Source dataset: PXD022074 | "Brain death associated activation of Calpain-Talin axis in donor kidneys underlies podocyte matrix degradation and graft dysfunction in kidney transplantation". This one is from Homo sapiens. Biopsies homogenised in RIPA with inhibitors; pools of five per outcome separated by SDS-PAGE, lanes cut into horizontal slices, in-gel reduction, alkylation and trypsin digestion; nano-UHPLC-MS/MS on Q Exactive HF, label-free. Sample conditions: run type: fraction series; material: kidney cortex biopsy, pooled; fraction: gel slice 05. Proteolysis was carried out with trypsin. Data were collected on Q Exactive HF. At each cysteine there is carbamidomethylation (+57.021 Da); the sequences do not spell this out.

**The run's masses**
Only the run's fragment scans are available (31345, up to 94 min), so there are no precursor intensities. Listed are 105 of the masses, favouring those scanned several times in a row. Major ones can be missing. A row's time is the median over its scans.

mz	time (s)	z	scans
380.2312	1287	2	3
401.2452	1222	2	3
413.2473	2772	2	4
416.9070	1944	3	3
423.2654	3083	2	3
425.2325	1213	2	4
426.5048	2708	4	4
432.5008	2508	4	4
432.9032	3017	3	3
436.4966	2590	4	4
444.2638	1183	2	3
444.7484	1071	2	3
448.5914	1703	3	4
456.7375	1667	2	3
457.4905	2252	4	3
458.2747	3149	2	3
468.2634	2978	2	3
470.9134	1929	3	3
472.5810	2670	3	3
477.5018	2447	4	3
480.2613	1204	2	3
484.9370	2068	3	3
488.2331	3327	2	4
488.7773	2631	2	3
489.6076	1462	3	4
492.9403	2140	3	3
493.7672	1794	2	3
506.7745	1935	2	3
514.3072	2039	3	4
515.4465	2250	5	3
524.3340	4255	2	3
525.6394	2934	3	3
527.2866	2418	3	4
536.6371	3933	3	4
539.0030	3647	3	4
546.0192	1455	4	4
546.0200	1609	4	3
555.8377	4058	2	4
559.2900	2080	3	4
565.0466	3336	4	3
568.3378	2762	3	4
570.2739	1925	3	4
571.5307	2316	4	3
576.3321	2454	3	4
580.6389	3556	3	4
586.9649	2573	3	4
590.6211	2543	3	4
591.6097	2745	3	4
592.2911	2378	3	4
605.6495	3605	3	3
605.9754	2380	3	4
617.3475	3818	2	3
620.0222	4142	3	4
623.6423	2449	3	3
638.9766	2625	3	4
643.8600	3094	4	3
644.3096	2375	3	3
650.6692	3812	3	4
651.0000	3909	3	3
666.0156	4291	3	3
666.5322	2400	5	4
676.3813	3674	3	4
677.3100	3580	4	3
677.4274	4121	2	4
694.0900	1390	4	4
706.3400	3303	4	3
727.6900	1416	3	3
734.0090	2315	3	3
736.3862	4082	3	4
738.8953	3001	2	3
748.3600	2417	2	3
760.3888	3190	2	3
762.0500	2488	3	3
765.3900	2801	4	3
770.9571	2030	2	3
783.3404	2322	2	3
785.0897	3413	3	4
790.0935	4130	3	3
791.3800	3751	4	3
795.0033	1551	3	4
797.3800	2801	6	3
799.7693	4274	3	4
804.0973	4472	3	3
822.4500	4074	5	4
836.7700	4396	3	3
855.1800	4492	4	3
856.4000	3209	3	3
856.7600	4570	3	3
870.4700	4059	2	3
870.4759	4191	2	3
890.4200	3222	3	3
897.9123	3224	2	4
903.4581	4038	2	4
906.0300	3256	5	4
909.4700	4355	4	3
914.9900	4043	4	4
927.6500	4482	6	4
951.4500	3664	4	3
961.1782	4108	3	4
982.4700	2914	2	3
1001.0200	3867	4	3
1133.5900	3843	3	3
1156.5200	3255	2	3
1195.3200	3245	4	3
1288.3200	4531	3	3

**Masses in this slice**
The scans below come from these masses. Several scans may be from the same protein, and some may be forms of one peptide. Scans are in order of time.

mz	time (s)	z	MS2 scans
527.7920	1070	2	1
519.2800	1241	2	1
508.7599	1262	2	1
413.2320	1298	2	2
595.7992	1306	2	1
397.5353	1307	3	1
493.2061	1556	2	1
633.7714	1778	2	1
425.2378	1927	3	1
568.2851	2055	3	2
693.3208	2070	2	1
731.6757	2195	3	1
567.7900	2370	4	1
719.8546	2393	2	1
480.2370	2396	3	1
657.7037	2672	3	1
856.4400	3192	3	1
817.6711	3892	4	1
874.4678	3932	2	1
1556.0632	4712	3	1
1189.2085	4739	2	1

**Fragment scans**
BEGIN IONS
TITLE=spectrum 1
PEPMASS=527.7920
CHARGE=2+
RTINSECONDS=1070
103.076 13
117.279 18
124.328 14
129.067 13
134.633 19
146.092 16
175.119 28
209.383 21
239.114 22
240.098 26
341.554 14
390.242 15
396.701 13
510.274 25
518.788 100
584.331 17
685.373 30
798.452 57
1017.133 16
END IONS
Peptide call: QQLTGHSKR
Match confidence: confident
Not ruled out: -
Source protein: Talin-1 (TLN1, Q9Y490)
Assignments: y(1) 175.119 | b(2)-H2O 239.114 | b(2)-NH3 240.098 | y(3) 390.242 | b(5)-H2O 510.274 | parent-H2O++ 518.788 | y(5) 584.331 | y(6) 685.373 | y(7) 798.452

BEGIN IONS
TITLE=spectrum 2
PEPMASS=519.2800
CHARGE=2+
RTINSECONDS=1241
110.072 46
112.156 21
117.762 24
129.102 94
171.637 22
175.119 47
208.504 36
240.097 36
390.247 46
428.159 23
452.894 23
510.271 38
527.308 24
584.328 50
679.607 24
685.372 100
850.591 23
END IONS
Compared with scan 1, this peptide measures about 17.02 Da lighter. The peaks in common include that scan's y(1), y(3), y(5) and y(6).
Peptide call: [-17.0265]-QQLTGHSKR
Match confidence: confident
Not ruled out: -
Source protein: Talin-1 (TLN1, Q9Y490)
Assignments: imm H 110.072 | y(1) 175.119 | b(2) 240.097 | y(3) 390.247 | parent-H2O++ 510.271 | y(4) 527.308 | y(5) 584.328 | y(6) 685.372

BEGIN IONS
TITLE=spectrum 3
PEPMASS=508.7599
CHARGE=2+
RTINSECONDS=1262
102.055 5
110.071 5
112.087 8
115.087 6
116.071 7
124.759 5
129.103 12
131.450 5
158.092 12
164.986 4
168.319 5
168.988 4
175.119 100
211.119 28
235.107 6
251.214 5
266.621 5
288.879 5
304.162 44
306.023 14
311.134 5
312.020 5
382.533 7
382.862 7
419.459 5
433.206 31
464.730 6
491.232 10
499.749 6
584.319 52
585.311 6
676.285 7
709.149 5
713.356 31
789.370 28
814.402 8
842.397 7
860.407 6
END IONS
Peptide call: ARLQDEER
Match confidence: confident
Not ruled out: -
Source protein: Afadin (AFDN, P55196)
Assignments: imm E 102.055 | imm R-NH3 112.087 | y(1)-NH3 158.092 | y(1) 175.119 | b(2)-NH3 211.119 | y(2) 304.162 | y(3) 433.206 | y(7)-NH3++ 464.730 | parent-H2O++ 499.749 | b(5) 584.319 | y(5) 676.285 | b(6) 713.356 | y(6) 789.370 | a(7) 814.402 | b(7) 842.397

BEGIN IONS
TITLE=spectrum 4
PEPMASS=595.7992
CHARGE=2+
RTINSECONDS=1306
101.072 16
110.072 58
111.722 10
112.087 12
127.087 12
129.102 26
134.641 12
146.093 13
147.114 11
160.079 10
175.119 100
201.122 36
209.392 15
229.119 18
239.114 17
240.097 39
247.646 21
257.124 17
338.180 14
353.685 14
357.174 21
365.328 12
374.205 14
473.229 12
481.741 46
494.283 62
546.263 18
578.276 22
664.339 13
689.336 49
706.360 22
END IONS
Peptide call: VEQQPDYRR
Match confidence: confident
Not ruled out: -
Source protein: Afadin (AFDN, P55196)
Assignments: imm Q 101.072 | imm R-NH3 112.087 | y(1) 175.119 | a(2) 201.122 | b(2) 229.119 | int. QQ 257.124 | y(5)++ 353.685 | b(3) 357.174 | y(7)-NH3++ 473.229 | y(7)++ 481.741 | y(3) 494.283 | y(8)++ 546.263 | y(5)-NH3 689.336 | y(5) 706.360

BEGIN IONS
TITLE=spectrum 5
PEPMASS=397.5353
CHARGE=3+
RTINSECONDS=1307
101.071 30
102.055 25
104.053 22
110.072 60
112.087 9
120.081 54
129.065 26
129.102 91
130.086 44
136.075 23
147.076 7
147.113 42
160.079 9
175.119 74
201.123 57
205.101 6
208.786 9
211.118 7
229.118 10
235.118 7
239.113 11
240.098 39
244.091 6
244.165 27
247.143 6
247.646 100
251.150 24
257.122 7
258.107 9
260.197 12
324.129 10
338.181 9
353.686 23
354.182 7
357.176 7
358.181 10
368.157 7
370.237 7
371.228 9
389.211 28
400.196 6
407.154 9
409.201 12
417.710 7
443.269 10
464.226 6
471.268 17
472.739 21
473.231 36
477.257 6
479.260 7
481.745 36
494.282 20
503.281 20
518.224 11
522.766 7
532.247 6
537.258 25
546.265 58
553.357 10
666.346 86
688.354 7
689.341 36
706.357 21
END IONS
Same neutral mass as scan 4, at another charge and at about the same time. Recurring here: that scan's b(2), b(3), y(1), y(3), y(5), y(5)++, y(7)++ and y(8)++.
Peptide call: VEQQPDYRR
Match confidence: confident
Not ruled out: -
Source protein: Afadin (AFDN, P55196)
Assignments: imm Q 101.071 | imm E 102.055 | imm R-NH3 112.087 | imm Y 136.075 | y(1) 175.119 | a(2) 201.123 | b(2) 229.118 | y(3)++ 247.646 | y(5)++ 353.686 | b(3) 357.176 | y(6)-NH3++ 409.201 | y(6)++ 417.710 | y(7)-H2O++ 472.739 | y(7)-NH3++ 473.231 | y(3)-NH3 477.257 | y(7)++ 481.745 | y(3) 494.282 | y(8)-H2O++ 537.258 | y(8)++ 546.265 | y(5)-H2O 688.354 | y(5)-NH3 689.341 | y(5) 706.357

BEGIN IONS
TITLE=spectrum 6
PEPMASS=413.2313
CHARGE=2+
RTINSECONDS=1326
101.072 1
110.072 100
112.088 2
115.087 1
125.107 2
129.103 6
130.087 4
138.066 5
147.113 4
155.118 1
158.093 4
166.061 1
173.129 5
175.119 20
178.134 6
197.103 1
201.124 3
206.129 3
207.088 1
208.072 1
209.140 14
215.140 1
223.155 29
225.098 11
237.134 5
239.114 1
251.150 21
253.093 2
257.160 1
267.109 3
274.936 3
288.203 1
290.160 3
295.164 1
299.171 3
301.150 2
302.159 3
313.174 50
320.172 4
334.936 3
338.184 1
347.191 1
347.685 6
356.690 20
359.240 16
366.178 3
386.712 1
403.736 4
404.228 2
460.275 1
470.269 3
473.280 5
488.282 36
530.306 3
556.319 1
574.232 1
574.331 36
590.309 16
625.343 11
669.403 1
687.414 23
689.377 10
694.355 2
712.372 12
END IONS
Peptide call: LSHEALR
Match confidence: confident
Not ruled out: -
Source protein: Carnitine O-palmitoyltransferase 1, liver isoform (CPT1A, P50416)
Assignments: imm H 110.072 | imm R-NH3 112.088 | y(1)-NH3 158.093 | a(2) 173.129 | y(1) 175.119 | int. SH-CO 197.103 | b(2) 201.124 | int. SH-H2O 207.088 | int. SH 225.098 | int. HE-CO 239.114 | int. HE 267.109 | y(2) 288.203 | y(5)++ 313.174 | b(3)-H2O 320.172 | b(3) 338.184 | y(6)-H2O++ 347.685 | y(6)++ 356.690 | y(3) 359.240 | parent-H2O++ 404.228 | y(4)-H2O 470.269 | y(4) 488.282 | y(5) 625.343 | y(6) 712.372

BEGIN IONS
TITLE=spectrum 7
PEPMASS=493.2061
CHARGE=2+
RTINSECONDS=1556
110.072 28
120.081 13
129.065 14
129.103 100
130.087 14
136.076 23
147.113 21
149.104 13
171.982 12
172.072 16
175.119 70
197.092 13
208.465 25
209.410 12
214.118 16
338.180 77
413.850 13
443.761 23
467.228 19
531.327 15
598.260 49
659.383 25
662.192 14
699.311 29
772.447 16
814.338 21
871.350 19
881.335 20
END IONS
Peptide call: NGDTMEYR
Match confidence: confident
Not ruled out: -
Source protein: Talin-1 (TLN1, Q9Y490)
Assignments: imm Y 136.076 | b(2) 172.072 | y(1) 175.119 | y(2) 338.180 | y(3) 467.228 | y(4) 598.260 | y(5) 699.311 | y(6) 814.338 | y(7) 871.350

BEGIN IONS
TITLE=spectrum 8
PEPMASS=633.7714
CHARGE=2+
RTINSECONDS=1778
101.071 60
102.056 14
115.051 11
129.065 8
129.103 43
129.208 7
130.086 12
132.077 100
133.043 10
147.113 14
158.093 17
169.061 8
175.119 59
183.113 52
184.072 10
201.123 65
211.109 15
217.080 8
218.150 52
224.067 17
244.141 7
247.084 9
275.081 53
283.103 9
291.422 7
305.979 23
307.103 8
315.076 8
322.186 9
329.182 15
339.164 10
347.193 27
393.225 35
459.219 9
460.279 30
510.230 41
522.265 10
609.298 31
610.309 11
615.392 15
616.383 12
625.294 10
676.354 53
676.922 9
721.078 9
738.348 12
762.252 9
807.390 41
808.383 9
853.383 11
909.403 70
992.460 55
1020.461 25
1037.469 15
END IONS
Peptide call: NCGQMSEIEAK
Match confidence: probable
Not ruled out: -
Source protein: Talin-1 (TLN1, Q9Y490)
Assignments: imm Q 101.071 | imm E 102.056 | y(1)-H2O 129.103 | y(1)-NH3 130.086 | imm C(cam) 133.043 | y(1) 147.113 | y(2)-NH3 201.123 | y(2) 218.150 | a(2) 247.084 | b(2) 275.081 | b(3)-NH3 315.076 | y(3)-H2O 329.182 | y(3) 347.193 | y(8)-H2O++ 459.219 | y(4) 460.279 | y(6) 676.354 | y(7) 807.390
Probable co-eluting peptide: EVQGNESEAFR/2 at m/z 633.29, with y(1) 175.119 | y(2) 322.186 | y(3) 393.225 | y(4) 522.265 | y(5) 609.298 | y(6) 738.348 | y(8) 909.403 | y(9) 1037.469

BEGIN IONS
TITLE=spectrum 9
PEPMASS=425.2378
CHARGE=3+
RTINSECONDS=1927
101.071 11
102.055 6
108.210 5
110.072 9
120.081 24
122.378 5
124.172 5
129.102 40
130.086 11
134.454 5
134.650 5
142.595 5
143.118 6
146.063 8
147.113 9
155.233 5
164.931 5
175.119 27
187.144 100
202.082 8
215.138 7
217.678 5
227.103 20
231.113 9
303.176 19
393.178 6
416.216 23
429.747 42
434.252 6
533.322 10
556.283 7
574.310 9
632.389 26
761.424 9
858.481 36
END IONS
Peptide call: TISNPEVVMKR
Match confidence: confident
Not ruled out: -
Source protein: Afadin (AFDN, P55196)
Assignments: imm E 102.055 | y(1) 175.119 | a(2) 187.144 | int. SN 202.082 | b(2) 215.138 | int. PE 227.103 | int. VM 231.113 | b(4) 416.216 | y(7)++ 429.747 | y(3) 434.252 | y(4) 533.322 | y(5) 632.389 | y(6) 761.424 | y(7) 858.481

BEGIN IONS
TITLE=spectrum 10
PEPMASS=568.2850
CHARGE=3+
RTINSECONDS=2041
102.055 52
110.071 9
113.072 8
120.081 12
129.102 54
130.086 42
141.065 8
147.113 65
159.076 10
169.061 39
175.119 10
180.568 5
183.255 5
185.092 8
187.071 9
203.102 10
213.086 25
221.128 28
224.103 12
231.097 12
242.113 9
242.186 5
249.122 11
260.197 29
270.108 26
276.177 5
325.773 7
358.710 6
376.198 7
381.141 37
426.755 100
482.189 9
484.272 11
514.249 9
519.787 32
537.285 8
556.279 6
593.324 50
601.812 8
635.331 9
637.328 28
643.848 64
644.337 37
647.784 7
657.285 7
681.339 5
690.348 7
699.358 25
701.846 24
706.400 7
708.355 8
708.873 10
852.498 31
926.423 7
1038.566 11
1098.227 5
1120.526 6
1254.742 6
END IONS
Peptide call: EGTETFADHREGILK
Match confidence: confident
Not ruled out: -
Source protein: Talin-1 (TLN1, Q9Y490)
Assignments: a(1) 102.055 | imm H 110.071 | imm F 120.081 | y(1)-H2O 129.102 | y(1)-NH3 130.086 | y(1) 147.113 | a(2) 159.076 | b(2)-H2O 169.061 | b(2) 187.071 | int. TE-CO 203.102 | int. TE-H2O 213.086 | int. TF-CO 221.128 | int. TE 231.097 | y(2)-H2O 242.186 | int. TF 249.122 | y(2) 260.197 | b(3)-H2O 270.108 | y(7)++ 426.755 | y(8)++ 484.272 | y(9)++ 519.787 | y(10)++ 593.324 | y(11)-NH3++ 635.331 | y(11)++ 643.848 | b(12)-NH3++ 657.285 | y(12)-H2O++ 699.358 | y(12)++ 708.355 | y(7) 852.498 | y(9) 1038.566

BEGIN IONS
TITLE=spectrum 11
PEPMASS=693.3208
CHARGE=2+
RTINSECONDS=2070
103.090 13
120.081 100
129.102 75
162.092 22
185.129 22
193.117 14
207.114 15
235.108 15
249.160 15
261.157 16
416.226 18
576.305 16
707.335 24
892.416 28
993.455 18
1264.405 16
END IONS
Peptide call: FSGTTGQMSDLNK
Match confidence: confident
Not ruled out: -
Source protein: Phosphatidylinositol 4-kinase alpha (PI4KA, P42356)
Assignments: imm F 120.081 | y(1)-H2O 129.102 | a(2) 207.114 | b(2) 235.108 | y(2) 261.157 | y(5) 576.305 | y(6) 707.335 | y(8) 892.416 | y(9) 993.455

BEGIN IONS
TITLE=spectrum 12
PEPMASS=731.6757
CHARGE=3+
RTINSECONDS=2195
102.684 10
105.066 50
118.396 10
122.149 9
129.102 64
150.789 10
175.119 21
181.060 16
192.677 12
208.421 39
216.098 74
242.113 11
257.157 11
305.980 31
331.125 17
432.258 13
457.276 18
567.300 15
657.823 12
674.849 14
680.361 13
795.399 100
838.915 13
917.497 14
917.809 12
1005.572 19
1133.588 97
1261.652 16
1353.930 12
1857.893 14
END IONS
Peptide call: SQDADSPGSSGAPENLTFKER
Match confidence: confident
Not ruled out: -
Source protein: Afadin (AFDN, P55196)
Assignments: y(1) 175.119 | b(2) 216.098 | int. SPG 242.113 | b(3) 331.125 | y(3) 432.258 | y(9)++ 567.300 | y(12)++ 674.849 | y(15)++ 795.399 | y(16)++ 838.915 | y(9) 1133.588 | y(11) 1261.652

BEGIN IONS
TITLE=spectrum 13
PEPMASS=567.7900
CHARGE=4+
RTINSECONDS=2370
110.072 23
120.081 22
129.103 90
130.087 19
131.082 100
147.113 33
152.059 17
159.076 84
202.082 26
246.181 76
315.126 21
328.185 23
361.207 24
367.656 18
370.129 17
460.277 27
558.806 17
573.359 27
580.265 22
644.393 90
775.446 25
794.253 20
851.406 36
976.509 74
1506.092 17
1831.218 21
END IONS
Peptide call: not identified

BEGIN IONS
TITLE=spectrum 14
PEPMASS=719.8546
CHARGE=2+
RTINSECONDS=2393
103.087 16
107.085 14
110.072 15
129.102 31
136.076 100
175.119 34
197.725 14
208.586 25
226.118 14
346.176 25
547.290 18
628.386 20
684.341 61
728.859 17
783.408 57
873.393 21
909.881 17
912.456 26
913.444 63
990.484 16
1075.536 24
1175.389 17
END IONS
Peptide call: YSLYEVHVSGER
Match confidence: confident
Not ruled out: -
Source protein: Afadin (AFDN, P55196)
Assignments: imm H 110.072 | imm Y 136.076 | y(1) 175.119 | b(3)-H2O 346.176 | y(5) 547.290 | y(6) 684.341 | y(7) 783.408 | y(8) 912.456 | y(9) 1075.536

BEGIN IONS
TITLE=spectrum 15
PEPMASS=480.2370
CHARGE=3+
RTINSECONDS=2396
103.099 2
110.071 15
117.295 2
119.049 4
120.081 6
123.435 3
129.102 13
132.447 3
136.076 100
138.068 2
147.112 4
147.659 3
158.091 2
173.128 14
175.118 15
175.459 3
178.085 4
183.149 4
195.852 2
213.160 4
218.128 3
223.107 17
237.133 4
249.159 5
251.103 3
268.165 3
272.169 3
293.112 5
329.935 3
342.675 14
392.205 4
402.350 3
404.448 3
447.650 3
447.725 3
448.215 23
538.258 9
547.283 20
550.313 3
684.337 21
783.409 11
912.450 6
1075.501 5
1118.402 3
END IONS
The same neutral mass as scan 14, in a different charge state and at about the same time. Shared peaks include scan 14's y(1), y(5), y(6), y(7) and y(8).
Peptide call: YSLYEVHVSGER
Match confidence: confident
Not ruled out: -
Source protein: Afadin (AFDN, P55196)
Assignments: imm H 110.071 | imm Y 136.076 | y(1)-NH3 158.091 | y(1) 175.118 | a(2) 223.107 | int. VH 237.133 | b(2) 251.103 | int. YE 293.112 | y(6)++ 342.675 | y(7)++ 392.205 | y(8)-H2O++ 447.725 | y(4) 448.215 | y(9)++ 538.258 | y(5) 547.283 | y(6) 684.337 | y(7) 783.409 | y(8) 912.450 | y(9) 1075.501

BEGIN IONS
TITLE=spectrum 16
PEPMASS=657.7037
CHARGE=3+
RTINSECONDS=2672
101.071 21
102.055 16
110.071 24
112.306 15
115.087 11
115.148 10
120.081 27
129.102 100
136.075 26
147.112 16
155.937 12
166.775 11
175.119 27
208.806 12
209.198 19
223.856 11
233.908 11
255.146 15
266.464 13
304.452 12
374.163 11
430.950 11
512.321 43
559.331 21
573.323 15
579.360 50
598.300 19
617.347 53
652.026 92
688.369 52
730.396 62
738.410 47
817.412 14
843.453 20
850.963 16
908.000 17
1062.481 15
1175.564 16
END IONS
Peptide call: RLLEPEAPGLCRPPLPR
Match confidence: probable
Not ruled out: -
Source protein: Afadin (AFDN, P55196)
Assignments: imm E 102.055 | y(1) 175.119 | y(2)-NH3 255.146 | b(4) 512.321 | y(10)-NH3++ 573.323 | y(5) 579.360 | y(11)++ 617.347 | parent-NH3+++ 652.026 | b(12)-NH3++ 688.369 | y(13)++ 730.396 | b(6) 738.410 | y(16)++ 908.000

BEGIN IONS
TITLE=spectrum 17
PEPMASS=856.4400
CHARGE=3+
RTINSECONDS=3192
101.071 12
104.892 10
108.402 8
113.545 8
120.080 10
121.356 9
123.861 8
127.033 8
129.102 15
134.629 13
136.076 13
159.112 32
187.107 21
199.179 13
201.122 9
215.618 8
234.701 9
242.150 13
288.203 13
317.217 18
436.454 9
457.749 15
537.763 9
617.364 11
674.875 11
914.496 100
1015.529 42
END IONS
Peptide call: SVLQYNSAMKNDTVTPAELSELR selected as M+1
Match confidence: possible
Not ruled out: -
Source protein: Phosphatidylinositol 4-kinase alpha (PI4KA, P42356), if the peptide is right
Assignments: imm Q 101.071 | imm Y 136.076 | a(2) 159.112 | b(2) 187.107 | int. TV 201.122 | int. LQ 242.150 | y(2) 288.203 | y(8)++ 457.749 | y(5) 617.364 | y(8) 914.496 | y(9) 1015.529

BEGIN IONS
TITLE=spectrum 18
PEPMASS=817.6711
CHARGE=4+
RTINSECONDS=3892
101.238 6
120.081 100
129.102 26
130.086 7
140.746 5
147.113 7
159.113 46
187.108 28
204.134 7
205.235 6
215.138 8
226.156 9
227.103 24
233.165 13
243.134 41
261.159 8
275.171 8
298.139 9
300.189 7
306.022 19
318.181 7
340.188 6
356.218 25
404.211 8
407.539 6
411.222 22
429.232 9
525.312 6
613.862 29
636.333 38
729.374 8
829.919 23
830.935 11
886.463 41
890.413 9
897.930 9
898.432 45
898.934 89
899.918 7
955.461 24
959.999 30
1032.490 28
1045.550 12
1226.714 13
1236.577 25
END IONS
Peptide call: IPEAPAGPPSDFGLFLSDDDPKKGIWLEAGK
Match confidence: probable
Not ruled out: -
Source protein: Talin-1 (TLN1, Q9Y490)
Assignments: imm F 120.081 | y(1)-H2O 129.102 | y(1)-NH3 130.086 | y(1) 147.113 | y(2)-NH3 187.108 | y(2) 204.134 | int. LE-CO 215.138 | int. PK 226.156 | int. PE 227.103 | int. LF-CO 233.165 | int. LE 243.134 | int. LF 261.159 | y(3) 275.171 | int. PEA 298.139 | int. FGL 318.181 | b(3) 340.188 | y(4) 404.211 | b(4) 411.222 | y(11)++ 613.862 | b(7) 636.333 | y(15)++ 829.919 | y(16)++ 886.463 | y(17)++ 959.999 | b(11) 1032.490 | y(11) 1226.714 | b(13) 1236.577

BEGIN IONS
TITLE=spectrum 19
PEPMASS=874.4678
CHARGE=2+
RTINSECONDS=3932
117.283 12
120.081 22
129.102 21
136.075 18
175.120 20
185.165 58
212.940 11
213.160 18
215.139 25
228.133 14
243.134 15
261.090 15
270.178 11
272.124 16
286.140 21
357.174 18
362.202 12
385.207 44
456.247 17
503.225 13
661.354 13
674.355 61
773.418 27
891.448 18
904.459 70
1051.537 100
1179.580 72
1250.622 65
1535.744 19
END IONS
Peptide call: IVGDLAQFMVQNGLSR
Match confidence: probable
Not ruled out: -
Source protein: Pyruvate carboxylase, mitochondrial (PC, P11498)
Assignments: imm F 120.081 | y(1) 175.120 | a(2) 185.165 | b(2) 213.160 | int. VQ 228.133 | b(3) 270.178 | int. VGD 272.124 | int. GDL 286.140 | int. GDLA 357.174 | b(4) 385.207 | y(6) 674.355 | y(7) 773.418 | y(8) 904.459 | y(9) 1051.537 | y(10) 1179.580 | y(11) 1250.622 | y(14) 1535.744

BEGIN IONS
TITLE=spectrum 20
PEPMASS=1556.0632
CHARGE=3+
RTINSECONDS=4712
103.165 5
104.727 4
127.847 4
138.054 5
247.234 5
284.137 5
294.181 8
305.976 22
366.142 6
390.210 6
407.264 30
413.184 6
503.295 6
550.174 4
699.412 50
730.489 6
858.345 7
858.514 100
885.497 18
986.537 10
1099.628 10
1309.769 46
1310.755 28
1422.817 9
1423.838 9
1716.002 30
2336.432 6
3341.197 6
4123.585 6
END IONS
Peptide call: STETVERDNMEEDNVEESEEEGPWEPPVLPILTWPVLQSR
Match confidence: possible
Not ruled out: -
Source protein: Protein deacetylase HDAC6 (HDAC6, Q9UBN7), if the peptide is right
Assignments: int. PPV 294.181 | y(3) 390.210 | int. PPVL 407.264 | int. PWE 413.184 | y(4) 503.295 | y(6) 699.412 | y(15)++ 858.514 | y(7) 885.497 | y(8) 986.537 | y(9) 1099.628 | y(11) 1309.769

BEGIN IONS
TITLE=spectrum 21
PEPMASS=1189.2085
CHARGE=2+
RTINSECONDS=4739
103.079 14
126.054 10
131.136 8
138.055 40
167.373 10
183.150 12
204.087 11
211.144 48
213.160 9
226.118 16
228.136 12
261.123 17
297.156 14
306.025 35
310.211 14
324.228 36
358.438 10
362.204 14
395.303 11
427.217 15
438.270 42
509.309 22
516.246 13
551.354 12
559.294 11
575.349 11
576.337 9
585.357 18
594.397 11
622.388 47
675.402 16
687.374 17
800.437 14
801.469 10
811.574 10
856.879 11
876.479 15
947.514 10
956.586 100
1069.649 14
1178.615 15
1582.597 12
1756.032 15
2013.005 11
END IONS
Peptide call: LPLVQAPSLEFLIPALVLTSQK
Match confidence: probable
Not ruled out: -
Source protein: Solute carrier family 23 member 3 (SLC23A3, Q6PIS1)
Assignments: a(2) 183.150 | b(2) 211.144 | int. QAP 297.156 | int. PLV 310.211 | b(3) 324.228 | y(3) 362.204 | int. PSLE 427.217 | int. PLVQ 438.270 | int. PLVQA 509.309 | b(5) 551.354 | y(5) 576.337 | a(6) 594.397 | b(6) 622.388 | y(6) 675.402 | int. PSLEFL 687.374 | y(9) 956.586 | y(10) 1069.649 | y(16) 1756.032

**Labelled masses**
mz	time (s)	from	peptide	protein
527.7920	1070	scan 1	QQLTGHSKR	TLN1
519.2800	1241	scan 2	[-17.0265]-QQLTGHSKR	TLN1
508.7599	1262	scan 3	ARLQDEER	AFDN
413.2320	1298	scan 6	LSHEALR	CPT1A
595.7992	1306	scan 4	VEQQPDYRR	AFDN
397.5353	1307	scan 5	VEQQPDYRR	AFDN
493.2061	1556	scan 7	NGDTMEYR	TLN1
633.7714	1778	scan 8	NCGQMSEIEAK	TLN1
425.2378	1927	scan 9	TISNPEVVMKR	AFDN
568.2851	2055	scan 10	EGTETFADHREGILK	TLN1
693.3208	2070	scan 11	FSGTTGQMSDLNK	PI4KA
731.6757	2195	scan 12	SQDADSPGSSGAPENLTFKER	AFDN
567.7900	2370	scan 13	unknown	-
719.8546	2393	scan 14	YSLYEVHVSGER	AFDN
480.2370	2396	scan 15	YSLYEVHVSGER	AFDN
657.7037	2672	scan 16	RLLEPEAPGLCRPPLPR	AFDN
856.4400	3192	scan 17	SVLQYNSAMKNDTVTPAELSELR selected as M+1 (uncertain)	PI4KA, if the peptide is right
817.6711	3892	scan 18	IPEAPAGPPSDFGLFLSDDDPKKGIWLEAGK	TLN1
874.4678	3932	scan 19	IVGDLAQFMVQNGLSR	PC
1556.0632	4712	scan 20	STETVERDNMEEDNVEESEEEGPWEPPVLPILTWPVLQSR (uncertain)	HDAC6, if the peptide is right
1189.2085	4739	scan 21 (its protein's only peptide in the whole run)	LPLVQAPSLEFLIPALVLTSQK	SLC23A3 (rests on one peptide)

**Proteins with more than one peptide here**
- Scans 1, 2, 7, 8, 10 and 18: 5 peptides of Talin-1 (TLN1, Q9Y490). These scans cover residues 36-66, 75-82, 285-295, 2007-2021 and 2267-2275 of its 2541 residues.
- Scans 3, 4, 5, 9, 12, 14, 15 and 16: 6 peptides of Afadin (AFDN, P55196). These scans cover residues 91-102, 214-224, 578-586, 1603-1610, 1674-1690 and 1774-1794 of its 1824 residues.